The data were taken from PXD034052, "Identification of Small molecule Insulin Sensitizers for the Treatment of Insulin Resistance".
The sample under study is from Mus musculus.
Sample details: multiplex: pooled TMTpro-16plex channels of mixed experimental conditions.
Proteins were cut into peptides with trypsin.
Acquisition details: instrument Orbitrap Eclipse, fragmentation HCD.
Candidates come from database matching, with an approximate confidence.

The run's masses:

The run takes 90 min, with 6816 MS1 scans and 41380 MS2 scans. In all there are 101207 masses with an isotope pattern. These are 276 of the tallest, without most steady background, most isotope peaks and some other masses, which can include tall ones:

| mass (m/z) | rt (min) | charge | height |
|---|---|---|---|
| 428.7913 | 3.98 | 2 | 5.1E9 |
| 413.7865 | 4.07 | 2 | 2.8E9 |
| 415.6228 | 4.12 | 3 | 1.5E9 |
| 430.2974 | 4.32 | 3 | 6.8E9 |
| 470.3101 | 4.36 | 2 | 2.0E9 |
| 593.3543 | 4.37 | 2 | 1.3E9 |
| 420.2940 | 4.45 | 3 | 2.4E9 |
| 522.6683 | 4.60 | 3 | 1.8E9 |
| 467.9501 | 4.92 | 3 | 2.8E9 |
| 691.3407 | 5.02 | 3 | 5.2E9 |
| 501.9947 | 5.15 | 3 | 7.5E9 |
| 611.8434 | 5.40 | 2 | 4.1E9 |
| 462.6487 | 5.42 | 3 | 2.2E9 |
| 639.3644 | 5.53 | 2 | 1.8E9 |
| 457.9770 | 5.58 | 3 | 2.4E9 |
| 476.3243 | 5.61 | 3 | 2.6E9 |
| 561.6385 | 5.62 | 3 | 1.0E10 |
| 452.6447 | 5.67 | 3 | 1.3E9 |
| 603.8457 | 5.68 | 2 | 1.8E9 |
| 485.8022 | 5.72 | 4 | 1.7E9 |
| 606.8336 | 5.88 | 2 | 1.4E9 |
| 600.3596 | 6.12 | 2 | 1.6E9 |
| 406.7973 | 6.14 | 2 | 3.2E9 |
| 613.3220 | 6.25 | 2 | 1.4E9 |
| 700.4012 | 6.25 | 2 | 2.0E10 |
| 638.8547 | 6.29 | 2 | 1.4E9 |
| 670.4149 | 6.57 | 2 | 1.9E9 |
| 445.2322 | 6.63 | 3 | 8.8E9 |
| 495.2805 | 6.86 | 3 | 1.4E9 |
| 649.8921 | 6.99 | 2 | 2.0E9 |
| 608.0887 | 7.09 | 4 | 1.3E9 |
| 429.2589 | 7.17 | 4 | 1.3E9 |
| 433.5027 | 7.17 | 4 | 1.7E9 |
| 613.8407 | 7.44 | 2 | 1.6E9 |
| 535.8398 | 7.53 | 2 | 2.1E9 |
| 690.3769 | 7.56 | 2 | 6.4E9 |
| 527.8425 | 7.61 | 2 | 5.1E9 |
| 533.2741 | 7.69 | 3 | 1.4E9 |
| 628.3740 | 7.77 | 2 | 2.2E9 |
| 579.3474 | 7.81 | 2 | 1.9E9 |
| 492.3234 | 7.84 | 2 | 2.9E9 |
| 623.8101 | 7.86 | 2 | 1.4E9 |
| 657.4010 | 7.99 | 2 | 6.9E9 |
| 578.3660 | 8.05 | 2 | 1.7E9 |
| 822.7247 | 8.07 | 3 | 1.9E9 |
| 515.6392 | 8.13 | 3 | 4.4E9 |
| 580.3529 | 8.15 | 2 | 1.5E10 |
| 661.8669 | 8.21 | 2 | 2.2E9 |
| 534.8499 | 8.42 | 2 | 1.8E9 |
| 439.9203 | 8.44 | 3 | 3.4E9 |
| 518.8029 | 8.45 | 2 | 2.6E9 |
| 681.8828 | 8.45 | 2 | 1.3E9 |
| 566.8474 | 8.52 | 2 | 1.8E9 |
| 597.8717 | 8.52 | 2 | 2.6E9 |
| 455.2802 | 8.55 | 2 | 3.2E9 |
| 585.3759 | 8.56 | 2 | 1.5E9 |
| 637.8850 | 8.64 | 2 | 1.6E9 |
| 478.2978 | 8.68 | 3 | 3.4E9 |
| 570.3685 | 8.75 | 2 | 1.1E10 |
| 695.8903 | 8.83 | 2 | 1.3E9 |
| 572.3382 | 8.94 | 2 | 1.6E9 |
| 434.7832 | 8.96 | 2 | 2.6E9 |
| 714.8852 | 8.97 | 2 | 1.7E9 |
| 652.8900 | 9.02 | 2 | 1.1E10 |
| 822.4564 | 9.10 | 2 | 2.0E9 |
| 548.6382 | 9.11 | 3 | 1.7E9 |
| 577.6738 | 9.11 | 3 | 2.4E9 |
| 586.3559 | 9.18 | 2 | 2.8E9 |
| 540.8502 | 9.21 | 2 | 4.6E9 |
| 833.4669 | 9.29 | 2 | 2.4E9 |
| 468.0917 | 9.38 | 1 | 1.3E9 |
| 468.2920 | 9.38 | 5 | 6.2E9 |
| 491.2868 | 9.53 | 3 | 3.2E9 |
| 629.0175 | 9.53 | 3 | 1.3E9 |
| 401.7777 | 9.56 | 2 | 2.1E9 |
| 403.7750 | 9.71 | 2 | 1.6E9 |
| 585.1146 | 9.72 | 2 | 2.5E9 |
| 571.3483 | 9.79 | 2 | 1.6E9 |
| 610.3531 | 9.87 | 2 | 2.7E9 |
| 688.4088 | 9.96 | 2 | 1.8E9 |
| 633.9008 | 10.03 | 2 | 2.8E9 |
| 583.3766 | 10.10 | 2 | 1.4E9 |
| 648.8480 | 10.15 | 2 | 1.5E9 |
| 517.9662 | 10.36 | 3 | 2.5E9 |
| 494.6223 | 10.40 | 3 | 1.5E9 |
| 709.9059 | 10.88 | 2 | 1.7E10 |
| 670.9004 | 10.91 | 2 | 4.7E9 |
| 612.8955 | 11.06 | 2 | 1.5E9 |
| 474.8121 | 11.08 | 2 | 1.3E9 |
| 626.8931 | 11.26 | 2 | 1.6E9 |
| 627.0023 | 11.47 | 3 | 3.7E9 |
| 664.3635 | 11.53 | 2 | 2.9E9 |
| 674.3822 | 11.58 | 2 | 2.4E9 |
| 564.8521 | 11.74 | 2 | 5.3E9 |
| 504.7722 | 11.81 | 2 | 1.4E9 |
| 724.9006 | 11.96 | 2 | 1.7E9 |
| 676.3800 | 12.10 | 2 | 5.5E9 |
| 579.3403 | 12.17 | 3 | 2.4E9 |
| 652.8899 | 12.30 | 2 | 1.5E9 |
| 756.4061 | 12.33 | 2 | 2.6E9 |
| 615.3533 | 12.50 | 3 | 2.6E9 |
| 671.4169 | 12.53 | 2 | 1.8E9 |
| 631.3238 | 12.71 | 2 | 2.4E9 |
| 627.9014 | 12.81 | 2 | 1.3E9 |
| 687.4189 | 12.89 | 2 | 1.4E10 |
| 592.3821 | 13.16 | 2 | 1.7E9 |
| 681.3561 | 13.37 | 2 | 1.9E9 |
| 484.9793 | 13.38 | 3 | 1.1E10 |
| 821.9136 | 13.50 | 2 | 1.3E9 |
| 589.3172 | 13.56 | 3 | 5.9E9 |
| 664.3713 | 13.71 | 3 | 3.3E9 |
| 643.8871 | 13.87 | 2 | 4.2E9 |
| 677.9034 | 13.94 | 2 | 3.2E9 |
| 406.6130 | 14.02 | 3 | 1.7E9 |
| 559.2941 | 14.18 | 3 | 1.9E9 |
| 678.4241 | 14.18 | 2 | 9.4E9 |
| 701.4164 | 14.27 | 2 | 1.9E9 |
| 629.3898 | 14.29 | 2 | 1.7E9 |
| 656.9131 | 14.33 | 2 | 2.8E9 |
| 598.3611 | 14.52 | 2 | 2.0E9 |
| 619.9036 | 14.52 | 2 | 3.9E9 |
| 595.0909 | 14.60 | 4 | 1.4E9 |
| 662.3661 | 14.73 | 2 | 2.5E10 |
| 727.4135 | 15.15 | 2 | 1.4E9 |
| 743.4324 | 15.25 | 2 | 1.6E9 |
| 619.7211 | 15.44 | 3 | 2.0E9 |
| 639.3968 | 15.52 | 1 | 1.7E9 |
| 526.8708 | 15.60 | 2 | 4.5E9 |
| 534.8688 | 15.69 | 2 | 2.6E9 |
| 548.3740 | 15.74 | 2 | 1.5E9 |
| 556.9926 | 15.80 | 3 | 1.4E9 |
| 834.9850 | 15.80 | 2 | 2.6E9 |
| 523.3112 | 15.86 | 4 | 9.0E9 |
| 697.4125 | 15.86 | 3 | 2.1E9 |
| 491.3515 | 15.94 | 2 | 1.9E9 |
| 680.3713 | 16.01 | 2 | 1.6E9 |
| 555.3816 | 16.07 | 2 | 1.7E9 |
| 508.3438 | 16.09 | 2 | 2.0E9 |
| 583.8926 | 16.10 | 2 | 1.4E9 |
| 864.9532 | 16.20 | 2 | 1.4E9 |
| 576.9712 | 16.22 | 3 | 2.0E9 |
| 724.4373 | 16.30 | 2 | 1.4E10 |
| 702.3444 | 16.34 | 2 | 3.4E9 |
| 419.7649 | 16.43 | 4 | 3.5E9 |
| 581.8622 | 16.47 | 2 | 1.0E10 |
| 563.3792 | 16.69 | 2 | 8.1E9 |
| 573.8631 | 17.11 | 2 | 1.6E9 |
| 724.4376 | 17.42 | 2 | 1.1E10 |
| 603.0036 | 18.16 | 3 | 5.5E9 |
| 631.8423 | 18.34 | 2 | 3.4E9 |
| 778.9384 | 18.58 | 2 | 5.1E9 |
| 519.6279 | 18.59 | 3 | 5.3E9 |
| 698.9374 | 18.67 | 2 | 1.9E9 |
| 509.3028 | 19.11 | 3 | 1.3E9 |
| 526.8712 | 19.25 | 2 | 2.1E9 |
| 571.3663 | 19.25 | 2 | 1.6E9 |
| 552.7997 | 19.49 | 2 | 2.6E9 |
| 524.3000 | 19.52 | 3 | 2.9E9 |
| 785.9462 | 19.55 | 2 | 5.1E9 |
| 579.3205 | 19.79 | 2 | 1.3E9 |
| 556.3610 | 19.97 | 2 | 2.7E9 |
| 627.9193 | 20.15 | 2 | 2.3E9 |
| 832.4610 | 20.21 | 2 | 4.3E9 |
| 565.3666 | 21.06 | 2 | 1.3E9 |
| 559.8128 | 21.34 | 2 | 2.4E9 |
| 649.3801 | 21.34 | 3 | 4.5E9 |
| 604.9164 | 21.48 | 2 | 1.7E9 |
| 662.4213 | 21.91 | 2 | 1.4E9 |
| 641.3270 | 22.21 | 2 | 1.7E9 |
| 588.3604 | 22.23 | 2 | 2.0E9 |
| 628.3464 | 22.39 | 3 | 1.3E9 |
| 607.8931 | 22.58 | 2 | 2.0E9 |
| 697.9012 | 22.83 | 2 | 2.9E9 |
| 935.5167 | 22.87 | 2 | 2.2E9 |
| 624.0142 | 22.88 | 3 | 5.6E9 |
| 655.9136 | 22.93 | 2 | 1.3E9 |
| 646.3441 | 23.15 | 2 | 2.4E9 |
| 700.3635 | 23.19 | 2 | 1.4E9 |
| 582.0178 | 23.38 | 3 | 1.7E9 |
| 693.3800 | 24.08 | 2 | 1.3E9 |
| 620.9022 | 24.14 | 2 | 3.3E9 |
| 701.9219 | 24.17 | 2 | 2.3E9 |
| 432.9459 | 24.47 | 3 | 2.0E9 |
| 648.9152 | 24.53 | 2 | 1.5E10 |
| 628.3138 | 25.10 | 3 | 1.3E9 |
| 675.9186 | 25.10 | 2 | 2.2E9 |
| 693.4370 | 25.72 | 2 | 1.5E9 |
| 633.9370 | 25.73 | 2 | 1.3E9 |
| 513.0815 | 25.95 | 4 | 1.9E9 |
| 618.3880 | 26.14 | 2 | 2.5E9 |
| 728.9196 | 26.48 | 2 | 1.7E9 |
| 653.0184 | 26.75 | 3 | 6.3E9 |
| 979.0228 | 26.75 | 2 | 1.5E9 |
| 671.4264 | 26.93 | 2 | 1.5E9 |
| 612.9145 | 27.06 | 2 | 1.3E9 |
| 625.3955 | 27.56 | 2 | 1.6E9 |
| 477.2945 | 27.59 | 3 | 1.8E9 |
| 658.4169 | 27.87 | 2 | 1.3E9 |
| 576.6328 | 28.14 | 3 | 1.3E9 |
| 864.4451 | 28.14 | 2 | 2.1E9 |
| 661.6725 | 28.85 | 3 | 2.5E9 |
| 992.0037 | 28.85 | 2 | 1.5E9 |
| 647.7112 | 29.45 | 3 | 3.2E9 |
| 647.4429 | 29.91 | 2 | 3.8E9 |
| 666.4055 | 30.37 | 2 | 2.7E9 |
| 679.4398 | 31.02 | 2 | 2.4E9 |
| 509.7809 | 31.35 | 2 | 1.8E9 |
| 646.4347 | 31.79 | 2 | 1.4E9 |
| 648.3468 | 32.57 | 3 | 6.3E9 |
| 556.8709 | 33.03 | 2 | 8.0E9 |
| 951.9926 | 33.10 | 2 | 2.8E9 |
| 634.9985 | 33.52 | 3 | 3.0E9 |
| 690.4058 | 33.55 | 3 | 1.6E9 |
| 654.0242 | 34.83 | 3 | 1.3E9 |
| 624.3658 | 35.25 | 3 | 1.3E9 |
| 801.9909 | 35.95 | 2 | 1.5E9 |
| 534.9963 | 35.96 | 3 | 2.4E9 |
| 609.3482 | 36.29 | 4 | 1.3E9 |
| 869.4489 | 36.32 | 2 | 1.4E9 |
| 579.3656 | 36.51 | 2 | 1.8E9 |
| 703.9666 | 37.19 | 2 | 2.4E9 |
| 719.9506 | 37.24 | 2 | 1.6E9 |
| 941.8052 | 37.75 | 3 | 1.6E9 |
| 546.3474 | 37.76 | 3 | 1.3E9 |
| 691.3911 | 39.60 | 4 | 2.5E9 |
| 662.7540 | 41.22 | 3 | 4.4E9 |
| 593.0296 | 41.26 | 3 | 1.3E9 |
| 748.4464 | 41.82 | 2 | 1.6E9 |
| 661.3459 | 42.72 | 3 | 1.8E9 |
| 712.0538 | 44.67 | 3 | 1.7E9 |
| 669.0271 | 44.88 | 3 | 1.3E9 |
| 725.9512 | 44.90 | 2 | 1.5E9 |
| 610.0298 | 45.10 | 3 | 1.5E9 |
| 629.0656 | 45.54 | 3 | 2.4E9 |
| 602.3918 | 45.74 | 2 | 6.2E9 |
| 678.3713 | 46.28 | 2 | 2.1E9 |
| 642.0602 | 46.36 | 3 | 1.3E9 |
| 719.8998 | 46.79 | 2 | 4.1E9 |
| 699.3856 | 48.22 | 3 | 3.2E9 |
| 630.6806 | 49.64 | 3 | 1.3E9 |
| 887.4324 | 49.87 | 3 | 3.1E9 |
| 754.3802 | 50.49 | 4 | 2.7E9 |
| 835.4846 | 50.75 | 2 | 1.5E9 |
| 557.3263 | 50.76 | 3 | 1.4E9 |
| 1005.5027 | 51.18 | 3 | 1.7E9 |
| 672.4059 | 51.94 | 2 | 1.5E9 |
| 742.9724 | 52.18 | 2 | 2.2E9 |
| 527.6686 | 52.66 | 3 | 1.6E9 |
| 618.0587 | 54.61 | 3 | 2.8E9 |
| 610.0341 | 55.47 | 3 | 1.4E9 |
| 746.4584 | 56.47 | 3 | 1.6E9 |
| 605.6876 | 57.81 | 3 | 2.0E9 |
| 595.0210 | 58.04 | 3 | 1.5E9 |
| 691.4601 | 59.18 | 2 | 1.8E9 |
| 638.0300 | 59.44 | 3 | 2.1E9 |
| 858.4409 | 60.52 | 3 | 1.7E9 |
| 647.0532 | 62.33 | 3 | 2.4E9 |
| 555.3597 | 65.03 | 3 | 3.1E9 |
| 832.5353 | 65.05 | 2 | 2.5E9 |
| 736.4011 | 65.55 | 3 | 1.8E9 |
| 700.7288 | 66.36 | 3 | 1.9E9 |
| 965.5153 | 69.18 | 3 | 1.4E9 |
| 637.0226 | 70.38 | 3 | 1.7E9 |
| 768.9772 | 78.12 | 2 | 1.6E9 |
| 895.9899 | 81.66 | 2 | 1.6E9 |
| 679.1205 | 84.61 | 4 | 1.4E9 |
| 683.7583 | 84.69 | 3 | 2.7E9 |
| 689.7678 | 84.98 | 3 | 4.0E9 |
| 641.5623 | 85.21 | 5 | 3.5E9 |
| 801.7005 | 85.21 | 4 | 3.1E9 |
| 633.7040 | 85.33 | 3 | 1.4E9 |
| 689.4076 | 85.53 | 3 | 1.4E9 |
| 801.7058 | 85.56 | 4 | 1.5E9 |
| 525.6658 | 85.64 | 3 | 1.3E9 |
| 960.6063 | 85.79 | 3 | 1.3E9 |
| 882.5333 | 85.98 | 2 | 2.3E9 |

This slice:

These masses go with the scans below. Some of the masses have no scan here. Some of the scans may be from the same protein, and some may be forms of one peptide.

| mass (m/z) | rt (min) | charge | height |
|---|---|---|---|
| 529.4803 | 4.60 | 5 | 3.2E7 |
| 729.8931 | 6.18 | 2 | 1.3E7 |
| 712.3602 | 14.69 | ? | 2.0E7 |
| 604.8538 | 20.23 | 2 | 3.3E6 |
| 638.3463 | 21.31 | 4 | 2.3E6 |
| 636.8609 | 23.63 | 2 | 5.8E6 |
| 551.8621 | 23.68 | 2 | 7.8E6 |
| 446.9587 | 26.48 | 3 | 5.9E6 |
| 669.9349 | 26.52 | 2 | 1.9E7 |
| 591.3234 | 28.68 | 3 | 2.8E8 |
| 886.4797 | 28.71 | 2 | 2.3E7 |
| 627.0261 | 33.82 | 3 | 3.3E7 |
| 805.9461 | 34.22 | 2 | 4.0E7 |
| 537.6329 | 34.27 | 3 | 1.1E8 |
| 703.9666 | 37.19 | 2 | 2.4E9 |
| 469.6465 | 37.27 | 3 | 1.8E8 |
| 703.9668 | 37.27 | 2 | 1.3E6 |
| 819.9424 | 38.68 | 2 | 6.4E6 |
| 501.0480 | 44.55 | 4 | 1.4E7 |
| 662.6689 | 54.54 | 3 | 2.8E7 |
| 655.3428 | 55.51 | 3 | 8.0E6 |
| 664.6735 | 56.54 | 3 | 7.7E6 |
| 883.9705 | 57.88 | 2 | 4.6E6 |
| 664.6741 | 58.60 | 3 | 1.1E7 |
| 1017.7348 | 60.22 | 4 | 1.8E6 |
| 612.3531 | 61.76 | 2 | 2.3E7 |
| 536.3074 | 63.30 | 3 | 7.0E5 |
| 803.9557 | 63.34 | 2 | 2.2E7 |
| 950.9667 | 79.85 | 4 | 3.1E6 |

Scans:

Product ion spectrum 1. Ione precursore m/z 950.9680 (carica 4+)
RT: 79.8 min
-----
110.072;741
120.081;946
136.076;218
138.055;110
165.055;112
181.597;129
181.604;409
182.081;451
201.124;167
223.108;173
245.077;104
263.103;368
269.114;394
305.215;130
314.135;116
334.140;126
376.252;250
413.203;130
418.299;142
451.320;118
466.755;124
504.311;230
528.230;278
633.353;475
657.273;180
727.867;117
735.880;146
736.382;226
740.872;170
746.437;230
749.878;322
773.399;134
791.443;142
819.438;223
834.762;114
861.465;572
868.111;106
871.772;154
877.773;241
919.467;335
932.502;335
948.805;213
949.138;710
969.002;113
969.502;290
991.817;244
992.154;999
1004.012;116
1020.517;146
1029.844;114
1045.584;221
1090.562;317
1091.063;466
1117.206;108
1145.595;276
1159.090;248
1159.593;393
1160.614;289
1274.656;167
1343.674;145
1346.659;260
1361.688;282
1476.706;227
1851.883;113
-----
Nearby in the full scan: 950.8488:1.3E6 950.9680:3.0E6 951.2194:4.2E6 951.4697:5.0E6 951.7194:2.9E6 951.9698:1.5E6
Fragment matches: immonium H 110.072; immonium F 120.081; immonium Y 136.076; y1 182.081; IS internal 201.124; DE internal 245.077; FD internal 263.103; y2 269.114; tag ion 305.215; PSE internal 314.135; FDA internal 334.140; b1 376.252; PSEV internal 413.203; b2 504.311; PSEVD internal 528.230; b3 633.353; PSEVDE internal 657.273; b11-H2O²⁺ 740.872; b4 746.437; b11²⁺ 749.878; b5 861.465; b14²⁺ 919.467; b6 932.502; b24³⁺ 948.805; b15²⁺ 969.002; b25³⁺ 991.817; b16-NH3²⁺ 1004.012; b7 1045.584; b18²⁺ 1090.562; b18²⁺ M+1 1091.063; b19²⁺ 1159.090; b19²⁺ M+1 1159.593; b8 1160.614; b9 1274.656; b10-H2O 1343.674; b10 1361.688
Sequences that fit:
1) (tmtpro)-AQELDALDNSHPIEVSVGHPSEVDEIFDAISY - 0.99

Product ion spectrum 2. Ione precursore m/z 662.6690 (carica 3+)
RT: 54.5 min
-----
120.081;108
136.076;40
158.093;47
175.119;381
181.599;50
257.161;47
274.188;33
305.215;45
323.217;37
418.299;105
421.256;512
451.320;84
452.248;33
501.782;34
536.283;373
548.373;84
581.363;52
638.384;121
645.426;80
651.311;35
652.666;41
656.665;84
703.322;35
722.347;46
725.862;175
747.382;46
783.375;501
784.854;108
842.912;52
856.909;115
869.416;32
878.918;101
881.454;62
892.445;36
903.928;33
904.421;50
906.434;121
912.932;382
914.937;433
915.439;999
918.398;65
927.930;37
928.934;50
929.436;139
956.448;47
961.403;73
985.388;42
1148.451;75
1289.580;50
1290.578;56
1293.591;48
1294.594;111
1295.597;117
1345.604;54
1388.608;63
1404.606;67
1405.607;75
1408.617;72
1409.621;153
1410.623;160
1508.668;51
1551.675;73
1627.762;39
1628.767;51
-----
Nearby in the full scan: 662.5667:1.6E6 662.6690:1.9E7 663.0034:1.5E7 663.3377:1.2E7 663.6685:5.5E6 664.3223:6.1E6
Fragment matches: nothing assigned
Sequences that fit: unknown

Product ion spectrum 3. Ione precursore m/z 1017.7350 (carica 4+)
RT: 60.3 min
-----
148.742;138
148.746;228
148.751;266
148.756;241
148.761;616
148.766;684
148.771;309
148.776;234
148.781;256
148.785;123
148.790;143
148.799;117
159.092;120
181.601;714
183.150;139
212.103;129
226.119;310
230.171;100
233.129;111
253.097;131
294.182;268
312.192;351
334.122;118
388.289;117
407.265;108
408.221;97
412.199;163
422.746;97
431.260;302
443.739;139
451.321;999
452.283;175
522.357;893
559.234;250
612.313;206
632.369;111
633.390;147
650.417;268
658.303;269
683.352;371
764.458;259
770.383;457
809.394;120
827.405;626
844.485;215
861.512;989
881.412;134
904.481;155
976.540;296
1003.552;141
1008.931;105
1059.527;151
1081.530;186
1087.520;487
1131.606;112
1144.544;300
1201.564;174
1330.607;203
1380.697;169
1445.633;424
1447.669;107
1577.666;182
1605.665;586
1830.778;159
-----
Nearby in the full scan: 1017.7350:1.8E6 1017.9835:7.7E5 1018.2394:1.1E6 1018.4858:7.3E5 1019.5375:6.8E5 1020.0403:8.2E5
Fragment matches: immonium W 159.092; PN internal 212.103; PQ internal 226.119; PIT-H2O internal 294.182; PIT internal 312.192; WM(ox) internal 334.122; PQW internal 412.199; y5-NH3²⁺ 422.746; y5²⁺ 431.260; y1 451.321; b1 452.283; y2 522.357; PQWM(ox) internal 559.234; b2 612.313; y3-NH3 633.390; y3 650.417; PQWM(ox)V internal 658.303; b3 683.352; y4 764.458; b4 770.383; b5-H2O 809.394; b5 827.405; y5-NH3 844.485; y5 861.512; y6 976.540; a7 1059.527; b7 1087.520; b8 1144.544; b9 1201.564; b10 1330.607; y10 1380.697; b11 1445.633; a12 1577.666; b12 1605.665; b14 1830.778
Sequences that fit:
1) (tmtpro)-FC(cam)ASGPYGGEDC(cam)PQWM(ox)VPITISTSEDPNQAK(tmtpro) via the M+1 peak - 0.90
2) (tmtpro)-FC(cam)ASGPYGGEDC(cam)PQWMVP(ox)ITISTSEDPNQAK(tmtpro) via the M+1 peak - 0.05

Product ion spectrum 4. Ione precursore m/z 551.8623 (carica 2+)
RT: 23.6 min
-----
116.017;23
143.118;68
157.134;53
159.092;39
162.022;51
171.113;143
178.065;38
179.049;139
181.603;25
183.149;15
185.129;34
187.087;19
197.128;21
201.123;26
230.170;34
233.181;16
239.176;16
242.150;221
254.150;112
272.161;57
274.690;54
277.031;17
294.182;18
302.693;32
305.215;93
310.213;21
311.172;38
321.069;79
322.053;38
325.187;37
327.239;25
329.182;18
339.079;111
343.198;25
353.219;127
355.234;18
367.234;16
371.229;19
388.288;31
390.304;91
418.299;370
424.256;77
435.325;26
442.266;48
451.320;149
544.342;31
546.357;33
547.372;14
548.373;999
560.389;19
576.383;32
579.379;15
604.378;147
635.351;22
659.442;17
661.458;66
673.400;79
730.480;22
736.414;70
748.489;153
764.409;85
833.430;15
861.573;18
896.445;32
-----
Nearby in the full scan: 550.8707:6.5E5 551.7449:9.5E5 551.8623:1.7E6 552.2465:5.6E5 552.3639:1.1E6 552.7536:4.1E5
Fragment matches: a2 143.118; AI-CO internal 157.134; b2 171.113; AI internal 185.129; IS internal 201.123; b3 242.150; AIS-H2O internal 254.150; AIS internal 272.161; tag ion 305.215; a4 327.239; b4 355.234; VAIS internal 371.229; b5-H2O 424.256; b5 442.266; y1 451.320; y2 548.373; y3 661.458; y4-H2O 730.480; y4 748.489; y5 861.573
Sequences that fit:
1) AVAISLPK(tmtpro) - 0.99

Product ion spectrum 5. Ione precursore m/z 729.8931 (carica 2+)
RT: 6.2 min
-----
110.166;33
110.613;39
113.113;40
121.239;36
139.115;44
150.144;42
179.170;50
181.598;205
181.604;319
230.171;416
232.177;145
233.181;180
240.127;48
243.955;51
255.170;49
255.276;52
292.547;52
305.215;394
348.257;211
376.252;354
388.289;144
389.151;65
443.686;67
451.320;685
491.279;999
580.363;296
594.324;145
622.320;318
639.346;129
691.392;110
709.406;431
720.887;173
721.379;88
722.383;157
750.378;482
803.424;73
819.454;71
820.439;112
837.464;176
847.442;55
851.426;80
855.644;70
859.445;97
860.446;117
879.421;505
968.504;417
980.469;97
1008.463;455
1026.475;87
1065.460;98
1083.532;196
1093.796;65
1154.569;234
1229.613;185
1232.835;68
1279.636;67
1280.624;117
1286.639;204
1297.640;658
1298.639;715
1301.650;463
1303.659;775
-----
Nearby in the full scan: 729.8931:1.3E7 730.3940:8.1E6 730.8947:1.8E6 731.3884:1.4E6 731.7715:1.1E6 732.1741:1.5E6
Fragment matches: tag ion 305.215; a1 348.257; b1 376.252; MQE internal 389.151; y1 451.320; b2 491.279; y2 580.363; a3 594.324; b3 622.320; y3-H2O 691.392; y3 709.406; parent-H2O²⁺ 720.887; parent-NH3²⁺ 721.379; a4 722.383; b4 750.378; y4-H2O 819.454; y4-NH3 820.439; y4 837.464; a5 851.426; b5 879.421; y5 968.504; a6 980.469; b6 1008.463; y6 1083.532
Sequences that fit:
1) (tmtpro)-ADMQEEK(tmtpro) - 0.99

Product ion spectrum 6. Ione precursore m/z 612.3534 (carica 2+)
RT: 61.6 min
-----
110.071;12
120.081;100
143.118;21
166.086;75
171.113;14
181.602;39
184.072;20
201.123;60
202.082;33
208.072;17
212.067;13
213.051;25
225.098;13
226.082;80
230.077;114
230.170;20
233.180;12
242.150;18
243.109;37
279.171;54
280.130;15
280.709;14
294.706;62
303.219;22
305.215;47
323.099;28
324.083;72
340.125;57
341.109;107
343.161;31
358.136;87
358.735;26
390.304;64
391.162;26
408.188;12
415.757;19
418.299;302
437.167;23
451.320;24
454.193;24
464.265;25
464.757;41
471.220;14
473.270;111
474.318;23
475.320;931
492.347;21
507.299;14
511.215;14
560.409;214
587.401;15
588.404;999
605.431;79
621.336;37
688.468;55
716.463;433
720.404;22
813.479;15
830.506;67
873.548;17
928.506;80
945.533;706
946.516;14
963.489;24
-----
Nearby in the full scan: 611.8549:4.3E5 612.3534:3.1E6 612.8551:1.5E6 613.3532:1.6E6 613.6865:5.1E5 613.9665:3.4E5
Fragment matches: immonium F 120.081; GL-CO internal 143.118; y1 166.086; GL internal 171.113; ND-CO internal 202.082; ND internal 230.077; LQ internal 242.150; QN internal 243.109; y2 279.171; tag ion 305.215; NDL internal 343.161; QND internal 358.136; a1 390.304; b1 418.299; LQND internal 471.220; b2 475.320; a3 560.409; b3 588.404; a4 688.468; b4 716.463; b5-NH3 813.479; b5 830.506; b6-NH3 928.506; b6 945.533
Sequences that fit:
1) (tmtpro)-LGLQNDLF - 0.99

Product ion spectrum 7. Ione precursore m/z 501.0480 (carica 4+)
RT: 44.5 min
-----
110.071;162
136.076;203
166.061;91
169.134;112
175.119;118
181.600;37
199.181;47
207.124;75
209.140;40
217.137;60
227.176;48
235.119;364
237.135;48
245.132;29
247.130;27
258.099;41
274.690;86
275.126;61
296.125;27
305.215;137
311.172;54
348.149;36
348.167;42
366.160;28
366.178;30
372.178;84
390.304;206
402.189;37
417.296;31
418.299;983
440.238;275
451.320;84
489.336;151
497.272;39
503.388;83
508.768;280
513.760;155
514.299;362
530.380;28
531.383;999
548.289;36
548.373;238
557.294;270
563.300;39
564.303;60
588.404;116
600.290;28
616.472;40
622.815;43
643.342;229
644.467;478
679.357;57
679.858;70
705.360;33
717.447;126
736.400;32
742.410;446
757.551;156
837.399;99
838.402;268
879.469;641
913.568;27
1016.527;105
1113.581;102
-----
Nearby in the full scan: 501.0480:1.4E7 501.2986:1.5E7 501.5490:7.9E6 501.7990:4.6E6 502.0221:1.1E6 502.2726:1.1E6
Fragment matches: immonium H 110.071; y1 175.119; II-CO internal 199.181; PH-CO internal 207.124; HV-CO internal 209.140; LM-CO internal 217.137; II internal 227.176; PH internal 235.119; HV internal 237.135; LM internal 245.132; HH-CO internal 247.130; HH internal 275.126; tag ion 305.215; HVE-H2O internal 348.167; MPH internal 366.160; HVE internal 366.178; PHH internal 372.178; a1 390.304; b1 418.299; y7²⁺ 440.238; y4-NH3 497.272; a2 503.388; y8²⁺ 508.768; y4 514.299; b2 531.383; y9-H2O²⁺ 548.289; y9²⁺ 557.294; PHHVE internal 600.290; a3 616.472; y10²⁺ 622.815; y5 643.342; b3 644.467; y11²⁺ 679.357; y11²⁺ M+1 679.858; y6 742.410; b4 757.551; y7 879.469; y8 1016.527; y9 1113.581
Sequences that fit:
1) (tmtpro)-LIILMPHHVEPLER - 0.99

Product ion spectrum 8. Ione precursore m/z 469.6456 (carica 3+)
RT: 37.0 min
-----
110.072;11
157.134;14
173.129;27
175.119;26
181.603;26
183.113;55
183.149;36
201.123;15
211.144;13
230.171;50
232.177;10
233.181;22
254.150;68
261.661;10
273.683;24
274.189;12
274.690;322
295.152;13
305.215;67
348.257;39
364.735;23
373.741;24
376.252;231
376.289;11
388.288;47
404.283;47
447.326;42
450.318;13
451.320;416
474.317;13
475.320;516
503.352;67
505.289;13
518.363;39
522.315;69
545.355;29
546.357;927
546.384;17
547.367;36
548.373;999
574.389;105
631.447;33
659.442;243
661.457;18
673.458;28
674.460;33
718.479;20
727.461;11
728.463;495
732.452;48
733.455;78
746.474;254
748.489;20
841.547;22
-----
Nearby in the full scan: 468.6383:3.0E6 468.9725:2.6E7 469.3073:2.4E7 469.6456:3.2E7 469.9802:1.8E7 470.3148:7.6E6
Compared with scan 4, this peptide measures about 304.20 Da heavier. Recurring here: scan 4's y1, y2, y3 and y4. Shifted by that mass: that scan's b2 to 475.320, b3 to 546.357, b4 to 659.442, b5 to 746.474.
Fragment matches: IS-CO internal 173.129; IS-H2O internal 183.113; LP-CO internal 183.149; IS internal 201.123; LP internal 211.144; y2²⁺ 274.690; tag ion 305.215; a1 348.257; b1 376.252; a2 447.326; y1 451.320; b2 475.320; a3 518.363; b3 546.357; y2 548.373; a4 631.447; b4 659.442; y3 661.457; a5 718.479; b5-H2O 728.463; b5 746.474; y4 748.489; b6-H2O 841.547
Sequences that fit:
1) (tmtpro)-AVAISLPK(tmtpro) - 0.99

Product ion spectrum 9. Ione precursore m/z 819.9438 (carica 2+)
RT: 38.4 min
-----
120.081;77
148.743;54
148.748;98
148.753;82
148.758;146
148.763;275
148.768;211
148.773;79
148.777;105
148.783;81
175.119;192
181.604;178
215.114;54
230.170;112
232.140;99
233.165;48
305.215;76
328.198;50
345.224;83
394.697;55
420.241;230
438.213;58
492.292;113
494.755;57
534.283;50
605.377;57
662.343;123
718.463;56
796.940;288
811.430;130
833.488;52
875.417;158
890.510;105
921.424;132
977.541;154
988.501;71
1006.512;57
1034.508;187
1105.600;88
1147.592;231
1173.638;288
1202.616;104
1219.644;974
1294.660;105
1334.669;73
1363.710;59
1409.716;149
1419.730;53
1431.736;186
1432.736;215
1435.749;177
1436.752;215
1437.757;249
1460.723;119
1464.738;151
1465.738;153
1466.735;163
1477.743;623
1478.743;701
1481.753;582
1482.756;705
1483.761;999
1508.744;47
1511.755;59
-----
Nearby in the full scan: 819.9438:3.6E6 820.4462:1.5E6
Fragment matches: immonium F 120.081; y1 175.119; y2-NH3 215.114; y2 232.140; tag ion 305.215; y3-NH3 328.198; y3 345.224; b1 420.241; y4 492.292; b2 534.283; y5 605.377; b3 662.343; y6 718.463; parent-NH3²⁺ 811.430; y7 833.488; y8 890.510; b6 921.424; y9 977.541; a7 1006.512; b7 1034.508; y10 1105.600; b8 1147.592; y11-NH3 1202.616; y11 1219.644; b9 1294.660
Sequences that fit:
1) (tmtpro)-DNQSGS(fo)LLFIGR - 0.90

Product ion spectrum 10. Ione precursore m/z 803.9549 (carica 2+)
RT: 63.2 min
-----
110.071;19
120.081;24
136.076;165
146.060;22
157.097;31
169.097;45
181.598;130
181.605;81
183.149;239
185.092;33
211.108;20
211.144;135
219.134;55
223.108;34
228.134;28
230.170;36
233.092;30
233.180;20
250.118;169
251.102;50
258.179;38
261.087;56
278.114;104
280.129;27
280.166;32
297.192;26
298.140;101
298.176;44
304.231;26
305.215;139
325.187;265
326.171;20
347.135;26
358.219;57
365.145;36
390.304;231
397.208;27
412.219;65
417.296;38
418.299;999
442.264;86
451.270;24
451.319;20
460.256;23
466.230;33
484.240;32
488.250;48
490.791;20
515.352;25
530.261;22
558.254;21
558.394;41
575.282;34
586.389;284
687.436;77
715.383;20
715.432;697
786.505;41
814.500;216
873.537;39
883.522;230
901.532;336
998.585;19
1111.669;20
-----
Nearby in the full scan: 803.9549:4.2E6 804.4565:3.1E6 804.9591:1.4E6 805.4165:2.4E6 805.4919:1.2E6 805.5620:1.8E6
Fragment matches: immonium Y 136.076; SP-CO internal 157.097; PA internal 169.097; PI-CO internal 183.149; SP internal 185.092; PI internal 211.144; y2 219.134; YS-CO internal 223.108; IN internal 228.134; YS-H2O internal 233.092; NY-CO internal 250.118; YS internal 251.102; NY internal 278.114; PAE-H2O internal 280.129; SPI-H2O internal 280.166; PAE internal 298.140; SPI internal 298.176; tag ion 305.215; PIN internal 325.187; NYS-H2O internal 347.135; NYS internal 365.145; a1 390.304; PAEV internal 397.208; SPIN internal 412.219; b1 418.299; PAEVS internal 484.240; PINY internal 488.250; b2 515.352; a3 558.394; PINYS internal 575.282; b3 586.389; a4 687.436; b4 715.432; a5 786.505; b5 814.500; a6 873.537; b6-H2O 883.522; b6 901.532; b7 998.585; b8 1111.669
Sequences that fit:
1) (tmtpro)-LPAEVSPINYSL - 0.99

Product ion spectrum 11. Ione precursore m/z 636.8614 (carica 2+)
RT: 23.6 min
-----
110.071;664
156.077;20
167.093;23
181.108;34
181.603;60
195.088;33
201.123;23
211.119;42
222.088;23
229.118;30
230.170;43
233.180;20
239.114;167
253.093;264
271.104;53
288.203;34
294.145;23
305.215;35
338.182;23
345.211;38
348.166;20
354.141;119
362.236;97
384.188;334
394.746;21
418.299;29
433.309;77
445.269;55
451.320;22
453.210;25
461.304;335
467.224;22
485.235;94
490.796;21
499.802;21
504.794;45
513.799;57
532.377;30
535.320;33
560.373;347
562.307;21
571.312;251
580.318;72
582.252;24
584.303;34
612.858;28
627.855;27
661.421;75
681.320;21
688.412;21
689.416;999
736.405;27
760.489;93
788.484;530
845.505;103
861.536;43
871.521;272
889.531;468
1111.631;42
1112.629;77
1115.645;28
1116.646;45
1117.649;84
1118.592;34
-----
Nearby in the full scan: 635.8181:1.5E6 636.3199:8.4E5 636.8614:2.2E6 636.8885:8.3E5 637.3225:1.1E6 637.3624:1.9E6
Fragment matches: immonium H 110.071; VT internal 201.123; TH-CO internal 211.119; y2-H2O 229.118; TH internal 239.114; HD internal 253.093; tag ion 305.215; VTH internal 338.182; THD internal 354.141; b1 362.236; y3 384.188; a2 433.309; VTHD internal 453.210; b2 461.304; y4-H2O 467.224; y4 485.235; b7-H2O²⁺ 504.794; b7²⁺ 513.799; a3 532.377; b3 560.373; b8-H2O²⁺ 562.307; b8²⁺ 571.312; y5 584.303; parent-H2O²⁺ 627.855; a4 661.421; b4 689.416; a5 760.489; b5 788.484; a6 861.536; b6-H2O 871.521; b6 889.531
Sequences that fit:
1) (tmtpro)-GVVEVTHDL - 0.99

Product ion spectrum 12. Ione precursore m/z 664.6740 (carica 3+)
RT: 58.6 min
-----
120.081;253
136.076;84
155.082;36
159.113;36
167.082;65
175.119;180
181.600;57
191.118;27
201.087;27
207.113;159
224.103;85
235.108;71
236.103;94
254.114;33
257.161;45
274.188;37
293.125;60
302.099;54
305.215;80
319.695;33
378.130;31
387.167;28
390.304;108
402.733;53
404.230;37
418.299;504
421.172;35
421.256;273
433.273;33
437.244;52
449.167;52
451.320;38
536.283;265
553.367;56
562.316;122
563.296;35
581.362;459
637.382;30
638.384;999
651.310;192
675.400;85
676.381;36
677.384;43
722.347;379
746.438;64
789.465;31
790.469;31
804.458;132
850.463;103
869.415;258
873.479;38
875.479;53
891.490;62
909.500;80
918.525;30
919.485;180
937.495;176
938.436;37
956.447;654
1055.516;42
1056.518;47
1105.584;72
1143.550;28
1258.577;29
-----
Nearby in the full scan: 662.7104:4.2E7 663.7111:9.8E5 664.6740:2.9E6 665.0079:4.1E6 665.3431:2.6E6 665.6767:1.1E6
Fragment matches: immonium F 120.081; immonium Y 136.076; GP internal 155.082; y1 175.119; SF-CO internal 207.113; SF internal 235.108; y2-NH3 257.161; y2 274.188; ADD internal 302.099; tag ion 305.215; DDF internal 378.130; a1 390.304; y3-NH3 404.230; b1 418.299; SFAD internal 421.172; y3 421.256; FADD internal 449.167; y4 536.283; a2 553.367; b2 581.362; b3 638.384; y5 651.310; y6 722.347; b5 850.463; y7 869.415; a6 909.500; b6-H2O 919.485; b6 937.495; y8-H2O 938.436; y8 956.447; y9 1055.516; y9 M+1 1056.518; b8-H2O 1105.584
Sequences that fit:
1) (tmtpro)-LYGPS(fo)SVSFADDFVR - 0.55
2) (tmtpro)-LYGPSS(fo)VSFADDFVR - 0.30

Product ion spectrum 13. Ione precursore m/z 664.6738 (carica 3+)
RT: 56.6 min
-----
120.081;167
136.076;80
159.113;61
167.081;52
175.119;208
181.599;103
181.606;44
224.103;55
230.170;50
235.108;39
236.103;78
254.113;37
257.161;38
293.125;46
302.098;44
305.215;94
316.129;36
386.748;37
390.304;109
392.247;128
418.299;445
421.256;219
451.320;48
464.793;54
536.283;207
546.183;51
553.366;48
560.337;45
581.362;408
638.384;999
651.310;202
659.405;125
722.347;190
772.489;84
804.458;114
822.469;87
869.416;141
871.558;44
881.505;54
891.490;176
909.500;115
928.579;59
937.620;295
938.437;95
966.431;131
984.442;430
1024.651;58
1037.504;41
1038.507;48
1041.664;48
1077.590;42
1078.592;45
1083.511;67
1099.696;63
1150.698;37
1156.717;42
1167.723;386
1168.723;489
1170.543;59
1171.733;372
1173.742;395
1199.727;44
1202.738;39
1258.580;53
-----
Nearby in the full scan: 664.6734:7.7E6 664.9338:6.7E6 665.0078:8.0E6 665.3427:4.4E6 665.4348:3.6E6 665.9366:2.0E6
Fragment matches: immonium F 120.081; immonium Y 136.076; y1 175.119; y2-NH3 257.161; ADD internal 302.098; tag ion 305.215; a1 390.304; b1 418.299; y3 421.256; y4 536.283; a2 553.366; b2 581.362; b3 638.384; y5 651.310; y6 722.347; b5-H2O 804.458; b5 822.469; y7 869.416; a6 881.505; b6-H2O 891.490; b6 909.500; y8-H2O 966.431; y8 984.442; y9 1083.511; y10 1170.543
Sequences that fit:
1) (tmtpro)-LYGPSSVS(fo)FADDFVR - 0.90

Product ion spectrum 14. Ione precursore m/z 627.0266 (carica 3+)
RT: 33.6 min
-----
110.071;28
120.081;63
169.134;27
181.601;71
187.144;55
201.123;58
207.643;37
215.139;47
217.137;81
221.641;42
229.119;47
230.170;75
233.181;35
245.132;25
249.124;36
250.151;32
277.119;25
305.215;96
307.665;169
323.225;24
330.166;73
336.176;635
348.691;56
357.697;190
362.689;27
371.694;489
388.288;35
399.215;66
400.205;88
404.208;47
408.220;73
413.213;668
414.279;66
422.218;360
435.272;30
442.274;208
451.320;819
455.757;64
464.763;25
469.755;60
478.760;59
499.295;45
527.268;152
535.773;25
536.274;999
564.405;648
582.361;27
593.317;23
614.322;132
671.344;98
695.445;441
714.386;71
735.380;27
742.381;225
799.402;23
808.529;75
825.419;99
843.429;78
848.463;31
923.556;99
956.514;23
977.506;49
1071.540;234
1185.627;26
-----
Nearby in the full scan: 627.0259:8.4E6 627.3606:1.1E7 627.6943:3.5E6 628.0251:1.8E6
Fragment matches: immonium H 110.071; TL-CO internal 187.144; LD-CO internal 201.123; TL internal 215.139; IM-CO internal 217.137; b1²⁺ 221.641; LD internal 229.119; IM internal 245.132; b2²⁺ 250.151; tag ion 305.215; b3²⁺ 307.665; TLD internal 330.166; b4²⁺ 336.176; b5-H2O²⁺ 362.689; b5²⁺ 371.694; b6-H2O²⁺ 413.213; a1 414.279; b6²⁺ 422.218; b1 442.274; y1 451.320; b7-H2O²⁺ 469.755; b7²⁺ 478.760; b2 499.295; b8-H2O²⁺ 527.268; b8²⁺ 536.274; y2 564.405; b3 614.322; b4 671.344; y3 695.445; a5 714.386; b5 742.381; y4 808.529; b6-H2O 825.419; b6 843.429; y5 923.556; b7 956.514; b8 1071.540
Sequences that fit:
1) (tmtpro)-HGDGATLDIMLK(tmtpro) - 0.99

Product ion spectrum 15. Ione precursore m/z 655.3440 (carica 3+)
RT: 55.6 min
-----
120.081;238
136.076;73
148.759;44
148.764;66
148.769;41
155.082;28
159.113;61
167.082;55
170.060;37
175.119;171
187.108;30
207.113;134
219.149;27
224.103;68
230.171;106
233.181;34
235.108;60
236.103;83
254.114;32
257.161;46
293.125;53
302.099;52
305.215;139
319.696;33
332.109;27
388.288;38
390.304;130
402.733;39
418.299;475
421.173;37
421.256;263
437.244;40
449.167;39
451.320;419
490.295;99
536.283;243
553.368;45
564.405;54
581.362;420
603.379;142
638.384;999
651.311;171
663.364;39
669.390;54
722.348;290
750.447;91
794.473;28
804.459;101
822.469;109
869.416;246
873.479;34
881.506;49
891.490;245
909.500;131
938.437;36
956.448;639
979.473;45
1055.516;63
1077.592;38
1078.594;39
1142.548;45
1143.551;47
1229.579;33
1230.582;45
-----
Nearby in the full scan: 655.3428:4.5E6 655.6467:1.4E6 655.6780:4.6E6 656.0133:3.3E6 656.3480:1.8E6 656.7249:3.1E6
Against scan 13, the neutral mass is about 27.99 Da lighter. Recurring here: scan 13's b5, b6, y1, y3, y4, y5, y6 and y7. Moved by the same mass: that scan's y8 to 956.448, y9 to 1055.516, y10 to 1142.548.
Fragment matches: immonium F 120.081; immonium Y 136.076; GP internal 155.082; SV-CO internal 159.113; y1 175.119; SV internal 187.108; SF-CO internal 207.113; SF internal 235.108; y2-NH3 257.161; ADD internal 302.099; tag ion 305.215; a1 390.304; b1 418.299; SFAD internal 421.173; y3 421.256; FADD internal 449.167; y4 536.283; a2 553.368; b2 581.362; b3 638.384; y5 651.311; y6 722.348; a5 794.473; b5-H2O 804.459; b5 822.469; y7 869.416; a6 881.506; b6-H2O 891.490; b6 909.500; y8-H2O 938.437; y8 956.448; y9 1055.516; b8-H2O 1077.592; b8-H2O M+1 1078.594; y10 1142.548; y10 M+1 1143.551; y11 1229.579; y11 M+1 1230.582
Sequences that fit:
1) (tmtpro)-LYGPSSVSFADDFVR - 0.99

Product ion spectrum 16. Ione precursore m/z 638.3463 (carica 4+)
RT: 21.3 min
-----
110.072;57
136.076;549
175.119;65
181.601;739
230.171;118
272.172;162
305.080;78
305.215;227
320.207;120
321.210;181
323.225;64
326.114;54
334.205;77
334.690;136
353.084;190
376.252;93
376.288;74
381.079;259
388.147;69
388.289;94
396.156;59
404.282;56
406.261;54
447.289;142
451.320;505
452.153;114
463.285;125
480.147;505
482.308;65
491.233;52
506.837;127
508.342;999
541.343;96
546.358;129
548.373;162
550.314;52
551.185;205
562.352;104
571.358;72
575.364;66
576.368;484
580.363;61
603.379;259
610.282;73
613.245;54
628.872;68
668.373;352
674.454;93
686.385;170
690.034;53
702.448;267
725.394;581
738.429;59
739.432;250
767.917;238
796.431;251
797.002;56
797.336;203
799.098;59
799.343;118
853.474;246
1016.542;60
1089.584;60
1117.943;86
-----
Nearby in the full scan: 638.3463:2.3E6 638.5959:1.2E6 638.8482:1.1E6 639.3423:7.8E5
Fragment matches: immonium Y 136.076; tag ion 305.215; b1 406.261; y1 451.320; b2 463.285; y3²⁺ 506.837; a3 548.373; y2-H2O 562.352; y4²⁺ 571.358; b3 576.368; y2 580.363; y5²⁺ 628.872; y6²⁺ 686.385; b4 739.432; y7²⁺ 767.917; b5 853.474; b6 1016.542
Sequences that fit:
1) (tmtpro)-TGLYNYYDDEK(tmtpro)EK(tmtpro) - 0.99

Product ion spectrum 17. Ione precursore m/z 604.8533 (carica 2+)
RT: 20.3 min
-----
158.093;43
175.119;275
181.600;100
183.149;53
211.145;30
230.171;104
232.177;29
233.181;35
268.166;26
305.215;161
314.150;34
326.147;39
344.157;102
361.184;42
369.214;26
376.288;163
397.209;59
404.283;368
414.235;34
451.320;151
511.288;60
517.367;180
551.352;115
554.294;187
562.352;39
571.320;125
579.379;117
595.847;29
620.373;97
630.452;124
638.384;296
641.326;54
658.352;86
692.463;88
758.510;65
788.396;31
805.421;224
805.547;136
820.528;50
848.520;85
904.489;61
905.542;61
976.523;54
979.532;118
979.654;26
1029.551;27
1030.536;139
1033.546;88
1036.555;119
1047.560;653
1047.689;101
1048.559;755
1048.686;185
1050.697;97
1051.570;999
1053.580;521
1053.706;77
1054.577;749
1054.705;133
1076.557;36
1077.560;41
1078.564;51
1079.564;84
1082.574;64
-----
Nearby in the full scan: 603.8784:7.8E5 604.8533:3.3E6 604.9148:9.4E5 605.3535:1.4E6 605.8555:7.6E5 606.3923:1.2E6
Fragment matches: y1-NH3 158.093; y1 175.119; PIG internal 268.166; tag ion 305.215; y3-NH3 344.157; y3 361.184; a1 376.288; PIGE internal 397.209; b1 404.283; b2 551.352; y5-NH3 554.294; y5 571.320; parent-H2O²⁺ 595.847; b3-H2O 620.373; b3 638.384; y6-NH3 641.326; y6 658.352; y7-NH3 788.396; y7 805.421; a5 820.528; b5 848.520; b6 905.542
Sequences that fit:
1) (tmtpro)-VFSPIGER - 0.99

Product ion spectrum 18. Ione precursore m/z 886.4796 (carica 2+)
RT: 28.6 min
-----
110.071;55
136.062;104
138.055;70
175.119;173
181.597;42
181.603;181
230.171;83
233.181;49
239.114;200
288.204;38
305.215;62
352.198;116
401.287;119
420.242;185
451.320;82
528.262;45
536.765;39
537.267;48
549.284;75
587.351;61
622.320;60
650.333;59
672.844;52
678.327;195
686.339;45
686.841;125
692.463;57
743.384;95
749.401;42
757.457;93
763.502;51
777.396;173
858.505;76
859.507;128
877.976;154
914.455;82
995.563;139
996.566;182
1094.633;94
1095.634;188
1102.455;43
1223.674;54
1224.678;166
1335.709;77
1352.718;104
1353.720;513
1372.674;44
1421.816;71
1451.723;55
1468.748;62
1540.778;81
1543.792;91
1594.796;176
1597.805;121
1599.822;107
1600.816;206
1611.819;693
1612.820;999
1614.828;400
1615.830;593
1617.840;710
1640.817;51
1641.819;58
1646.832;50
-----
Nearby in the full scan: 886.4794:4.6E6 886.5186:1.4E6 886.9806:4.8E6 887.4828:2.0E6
Fragment matches: immonium H 110.071; y1 175.119; y2 288.204; tag ion 305.215; y3 401.287; b1 420.242; b7²⁺ 536.765; b7²⁺ M+1 537.267; b2 549.284; y5 587.351; a3 650.333; b3 678.327; b10²⁺ 686.339; a4 749.401; y7 757.457; b4 777.396; y8 858.505; b5 914.455; y9 995.563; y10 1094.633; y11 1223.674; y12 1352.718
Sequences that fit:
1) (tmtpro)-DEEVHTGLGELLR - 0.99

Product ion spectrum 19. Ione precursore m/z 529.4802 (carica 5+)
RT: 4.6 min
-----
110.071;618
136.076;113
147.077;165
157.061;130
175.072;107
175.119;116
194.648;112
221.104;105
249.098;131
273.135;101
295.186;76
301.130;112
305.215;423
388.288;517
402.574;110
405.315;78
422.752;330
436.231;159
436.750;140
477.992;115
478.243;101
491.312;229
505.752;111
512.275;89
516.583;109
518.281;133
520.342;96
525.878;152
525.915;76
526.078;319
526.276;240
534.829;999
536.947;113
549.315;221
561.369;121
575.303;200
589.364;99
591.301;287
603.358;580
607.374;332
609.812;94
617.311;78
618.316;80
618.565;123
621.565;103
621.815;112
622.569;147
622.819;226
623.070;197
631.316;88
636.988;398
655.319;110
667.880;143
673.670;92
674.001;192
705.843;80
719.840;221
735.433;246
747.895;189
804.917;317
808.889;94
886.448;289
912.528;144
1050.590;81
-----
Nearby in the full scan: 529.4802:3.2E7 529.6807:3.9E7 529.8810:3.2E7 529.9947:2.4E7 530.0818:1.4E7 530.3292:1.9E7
Fragment matches: immonium H 110.071; immonium Y 136.076; a2 147.077; b2-H2O 157.061; b2 175.072; y1 175.119; HY-CO internal 273.135; b3-H2O²⁺ 295.186; HY internal 301.130; tag ion 305.215; y7³⁺ 402.574; y3 436.231; b5²⁺ 436.750; y5²⁺ 491.312; b6²⁺ 518.281; SK(tmtpro) internal 520.342; parent-H2O⁵⁺ 525.878; b10³⁺ 525.915; parent-NH3⁵⁺ 526.078; parent-NH3⁵⁺ M+1 526.276; y6²⁺ 534.829; y10³⁺ 536.947; y4 549.315; K(tmtpro)Q internal 561.369; b7²⁺ 575.303; b3-H2O 589.364; y11³⁺ 591.301; y7²⁺ 603.358; b3 607.374; y12³⁺ 636.988; b8²⁺ 655.319; y8²⁺ 667.880; b9²⁺ 719.840; b4 735.433; y9²⁺ 747.895; y10²⁺ 804.917; y11²⁺ 886.448
Sequences that fit:
1) SSK(tmtpro)QHYNC(cam)EHSK(tmtpro)INFR - 0.99

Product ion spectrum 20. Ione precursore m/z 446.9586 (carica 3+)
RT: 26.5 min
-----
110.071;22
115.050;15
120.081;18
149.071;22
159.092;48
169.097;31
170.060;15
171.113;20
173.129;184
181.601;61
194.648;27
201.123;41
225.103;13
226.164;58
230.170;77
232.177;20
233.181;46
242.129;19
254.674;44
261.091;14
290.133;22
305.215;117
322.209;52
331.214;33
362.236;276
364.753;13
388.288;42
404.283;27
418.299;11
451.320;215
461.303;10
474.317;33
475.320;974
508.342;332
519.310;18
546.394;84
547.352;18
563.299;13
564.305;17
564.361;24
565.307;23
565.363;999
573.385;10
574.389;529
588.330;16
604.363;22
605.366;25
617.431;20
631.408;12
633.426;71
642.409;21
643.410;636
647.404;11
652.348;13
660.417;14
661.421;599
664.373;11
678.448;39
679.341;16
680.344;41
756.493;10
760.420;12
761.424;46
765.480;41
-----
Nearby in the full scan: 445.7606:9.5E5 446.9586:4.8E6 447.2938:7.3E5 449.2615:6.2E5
Fragment matches: GG internal 115.050; LG internal 171.113; SL-CO internal 173.129; SL internal 201.123; y1²⁺ 226.164; y2²⁺ 254.674; tag ion 305.215; y4-NH3²⁺ 331.214; b1 362.236; y1 451.320; b2 475.320; y2 508.342; a3 546.394; y3-H2O 547.352; y3 565.363; b3 574.389; a4 633.426; b4-H2O 643.410; b4 661.421; y4 678.448; b5-H2O 756.493; y5 765.480
Sequences that fit:
1) (tmtpro)-GLVSLGGK(tmtpro) - 0.99

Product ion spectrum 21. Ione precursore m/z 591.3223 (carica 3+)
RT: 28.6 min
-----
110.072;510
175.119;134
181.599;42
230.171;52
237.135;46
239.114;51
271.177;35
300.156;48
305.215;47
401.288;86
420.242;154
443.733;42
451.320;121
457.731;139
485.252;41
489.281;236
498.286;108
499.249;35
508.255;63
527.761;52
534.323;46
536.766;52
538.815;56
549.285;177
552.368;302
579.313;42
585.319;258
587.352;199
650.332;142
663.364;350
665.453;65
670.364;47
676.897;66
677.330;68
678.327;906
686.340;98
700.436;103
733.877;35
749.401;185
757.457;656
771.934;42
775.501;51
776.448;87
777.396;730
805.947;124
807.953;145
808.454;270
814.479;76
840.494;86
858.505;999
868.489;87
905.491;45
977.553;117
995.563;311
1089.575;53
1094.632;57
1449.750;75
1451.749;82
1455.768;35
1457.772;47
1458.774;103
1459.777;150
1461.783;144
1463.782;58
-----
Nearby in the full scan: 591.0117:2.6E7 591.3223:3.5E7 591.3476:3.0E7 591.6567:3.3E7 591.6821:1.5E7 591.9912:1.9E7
Same neutral mass as scan 18, at another charge and at about the same time. Recurring here: that scan's b10²⁺, y1, y3, y5, y7, y8, y9 and y10.
Fragment matches: immonium H 110.072; y1 175.119; VH internal 237.135; HT internal 239.114; y2-NH3 271.177; LGE internal 300.156; tag ion 305.215; y3 401.288; b1 420.242; b5²⁺ 457.731; y9-H2O²⁺ 489.281; y9²⁺ 498.286; b6-H2O²⁺ 499.249; b6²⁺ 508.255; b7-H2O²⁺ 527.761; b7²⁺ 536.766; y10-H2O²⁺ 538.815; b2 549.285; parent-H2O³⁺ 585.319; y5 587.352; a3 650.332; b10-H2O²⁺ 677.330; b3 678.327; b10²⁺ 686.340; y6 700.436; b11-H2O²⁺ 733.877; a4 749.401; y7 757.457; b4 777.396; y8-H2O 840.494; y8 858.505; y9-H2O 977.553; y9 995.563; y10 1094.632
Sequences that fit:
1) (tmtpro)-DEEVHTGLGELLR - 0.99

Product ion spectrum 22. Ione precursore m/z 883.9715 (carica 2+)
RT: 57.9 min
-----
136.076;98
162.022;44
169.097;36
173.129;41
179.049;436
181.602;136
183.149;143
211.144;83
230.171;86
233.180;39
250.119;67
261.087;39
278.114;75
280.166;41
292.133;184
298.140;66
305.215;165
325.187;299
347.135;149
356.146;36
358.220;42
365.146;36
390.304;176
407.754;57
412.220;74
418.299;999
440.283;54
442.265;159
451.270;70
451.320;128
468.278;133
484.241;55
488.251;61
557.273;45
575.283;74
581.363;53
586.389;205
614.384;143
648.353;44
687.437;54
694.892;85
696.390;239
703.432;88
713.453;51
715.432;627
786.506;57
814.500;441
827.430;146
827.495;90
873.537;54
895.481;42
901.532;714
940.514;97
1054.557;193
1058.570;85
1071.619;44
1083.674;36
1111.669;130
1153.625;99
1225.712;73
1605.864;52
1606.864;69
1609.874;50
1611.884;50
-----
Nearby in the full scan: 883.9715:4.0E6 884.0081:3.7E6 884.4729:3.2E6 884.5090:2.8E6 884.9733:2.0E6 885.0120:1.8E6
Against scan 10, this peptide measures about 160.03 Da heavier. Shared peaks include that scan's b1, b3, b4, b5, b6 and b8.
Fragment matches: immonium Y 136.076; PA internal 169.097; y1 179.049; PI-CO internal 183.149; PI internal 211.144; NY-CO internal 250.119; NY internal 278.114; y2 292.133; PAE internal 298.140; tag ion 305.215; PIN internal 325.187; NYS-H2O internal 347.135; NYS internal 365.146; a1 390.304; SPIN internal 412.220; b1 418.299; PAEVS internal 484.241; PINY internal 488.251; PINYS internal 575.283; b3 586.389; a4 687.437; b4 715.432; a5 786.506; b5 814.500; a6 873.537; b6 901.532; a8 1083.674; b8 1111.669; b9 1225.712
Sequences that fit:
1) (tmtpro)-LPAEVSPINYSLC(cam) - 0.99

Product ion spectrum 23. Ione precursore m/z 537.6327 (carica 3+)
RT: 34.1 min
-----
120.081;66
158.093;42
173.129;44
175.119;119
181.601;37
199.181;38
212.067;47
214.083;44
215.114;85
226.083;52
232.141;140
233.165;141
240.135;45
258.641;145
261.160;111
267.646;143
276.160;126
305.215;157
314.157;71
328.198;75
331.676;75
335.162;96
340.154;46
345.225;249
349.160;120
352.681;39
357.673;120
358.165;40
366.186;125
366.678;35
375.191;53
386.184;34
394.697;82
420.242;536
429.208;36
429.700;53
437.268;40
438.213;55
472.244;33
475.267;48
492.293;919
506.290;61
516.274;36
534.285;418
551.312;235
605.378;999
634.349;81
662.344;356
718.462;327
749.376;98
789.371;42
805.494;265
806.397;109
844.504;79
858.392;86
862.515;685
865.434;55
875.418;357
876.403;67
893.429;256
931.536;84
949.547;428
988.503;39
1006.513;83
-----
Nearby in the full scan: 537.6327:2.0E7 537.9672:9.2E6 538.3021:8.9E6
Against scan 9, the neutral mass is about 28.00 Da lighter. Recurring here: that scan's b2, b3, y1, y2, y3, y4, y5 and y6. Moved by the same mass: that scan's b6 to 893.429, b7 to 1006.513, y7 to 805.494, y8 to 862.515, y9 to 949.547.
Fragment matches: immonium F 120.081; y1-NH3 158.093; y1 175.119; y2-NH3 215.114; y2 232.141; LF-CO internal 233.165; LF internal 261.160; tag ion 305.215; y3-NH3 328.198; y3 345.225; b1 420.242; y4-NH3 475.267; y4 492.293; a2 506.290; b2-H2O 516.274; b2 534.285; y5 605.378; a3 634.349; b3 662.344; y6 718.462; b4 749.376; b5-NH3 789.371; y7 805.494; b5 806.397; y8-H2O 844.504; y8 862.515; a6 865.434; b6-H2O 875.418; b6-NH3 876.403; b6 893.429; y9-H2O 931.536; y9 949.547; b7-H2O 988.503; b7 1006.513
Sequences that fit:
1) (tmtpro)-DNQSGSLLFIGR - 0.99

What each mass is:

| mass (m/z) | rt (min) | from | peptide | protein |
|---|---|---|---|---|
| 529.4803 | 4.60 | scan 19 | SSK(tmtpro)QHYNC(cam)EHSK(tmtpro)INFR | Serpinh1 |
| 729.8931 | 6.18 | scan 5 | (tmtpro)-ADMQEEK(tmtpro) | Npepps |
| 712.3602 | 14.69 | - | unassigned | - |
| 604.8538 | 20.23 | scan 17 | (tmtpro)-VFSPIGER | Npepps |
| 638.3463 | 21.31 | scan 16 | (tmtpro)-TGLYNYYDDEK(tmtpro)EK(tmtpro) | Serpinh1 |
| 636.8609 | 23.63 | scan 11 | (tmtpro)-GVVEVTHDL | Serpinh1 |
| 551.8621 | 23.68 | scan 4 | AVAISLPK(tmtpro) | Serpinh1 |
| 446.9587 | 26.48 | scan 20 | (tmtpro)-GLVSLGGK(tmtpro) | Serpinh1 |
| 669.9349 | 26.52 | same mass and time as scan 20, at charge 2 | (tmtpro)-GLVSLGGK(tmtpro) | Serpinh1 |
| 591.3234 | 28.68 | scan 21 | (tmtpro)-DEEVHTGLGELLR | Serpinh1 |
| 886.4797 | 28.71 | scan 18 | (tmtpro)-DEEVHTGLGELLR | Serpinh1 |
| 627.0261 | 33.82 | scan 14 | (tmtpro)-HGDGATLDIMLK(tmtpro) | Npepps |
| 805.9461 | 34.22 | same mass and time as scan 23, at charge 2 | (tmtpro)-DNQSGSLLFIGR | Serpinh1 |
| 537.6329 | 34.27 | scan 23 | (tmtpro)-DNQSGSLLFIGR | Serpinh1 |
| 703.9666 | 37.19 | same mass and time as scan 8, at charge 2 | (tmtpro)-AVAISLPK(tmtpro) | Serpinh1 |
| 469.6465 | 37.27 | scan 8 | (tmtpro)-AVAISLPK(tmtpro) | Serpinh1 |
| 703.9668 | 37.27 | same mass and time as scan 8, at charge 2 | (tmtpro)-AVAISLPK(tmtpro) | Serpinh1 |
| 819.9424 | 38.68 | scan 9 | (tmtpro)-DNQSGS(fo)LLFIGR | Serpinh1 |
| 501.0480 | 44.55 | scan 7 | (tmtpro)-LIILMPHHVEPLER | Serpinh1 |
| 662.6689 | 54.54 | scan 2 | unassigned | - |
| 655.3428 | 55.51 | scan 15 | (tmtpro)-LYGPSSVSFADDFVR | Serpinh1 |
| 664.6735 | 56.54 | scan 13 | (tmtpro)-LYGPSSVS(fo)FADDFVR | Serpinh1 |
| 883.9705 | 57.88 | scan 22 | (tmtpro)-LPAEVSPINYSLC(cam) | Npepps |
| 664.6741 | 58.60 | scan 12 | (tmtpro)-LYGPS(fo)SVSFADDFVR (site uncertain) | Serpinh1 |
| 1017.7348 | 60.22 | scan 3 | (tmtpro)-FC(cam)ASGPYGGEDC(cam)PQWM(ox)VPITISTSEDPNQAK(tmtpro) via the M+1 peak (site uncertain) | Npepps |
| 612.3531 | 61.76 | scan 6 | (tmtpro)-LGLQNDLF | Npepps |
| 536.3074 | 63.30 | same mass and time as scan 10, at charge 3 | (tmtpro)-LPAEVSPINYSL | Npepps |
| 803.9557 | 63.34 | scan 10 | (tmtpro)-LPAEVSPINYSL | Npepps |
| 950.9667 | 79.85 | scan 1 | (tmtpro)-AQELDALDNSHPIEVSVGHPSEVDEIFDAISY | Npepps |

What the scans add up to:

- Scans 1, 3, 5, 6, 10, 14, 17 and 22: 8 peptides of Puromycin-sensitive aminopeptidase (Npepps, Q11011). These scans cover residues 55-67, 408-439, 527-557, 617-624, 683-690, 755-766 and 771-777 of its 920 residues.
- Scans 4, 7, 8, 9, 11, 12, 13, 15, 16, 18, 19, 20, 21 and 23: 9 peptides of Serpin H1 (Serpinh1, P19324). These scans cover residues 78-85, 103-115, 133-163, 239-251, 266-279, 300-316 and 393-404 of its 417 residues.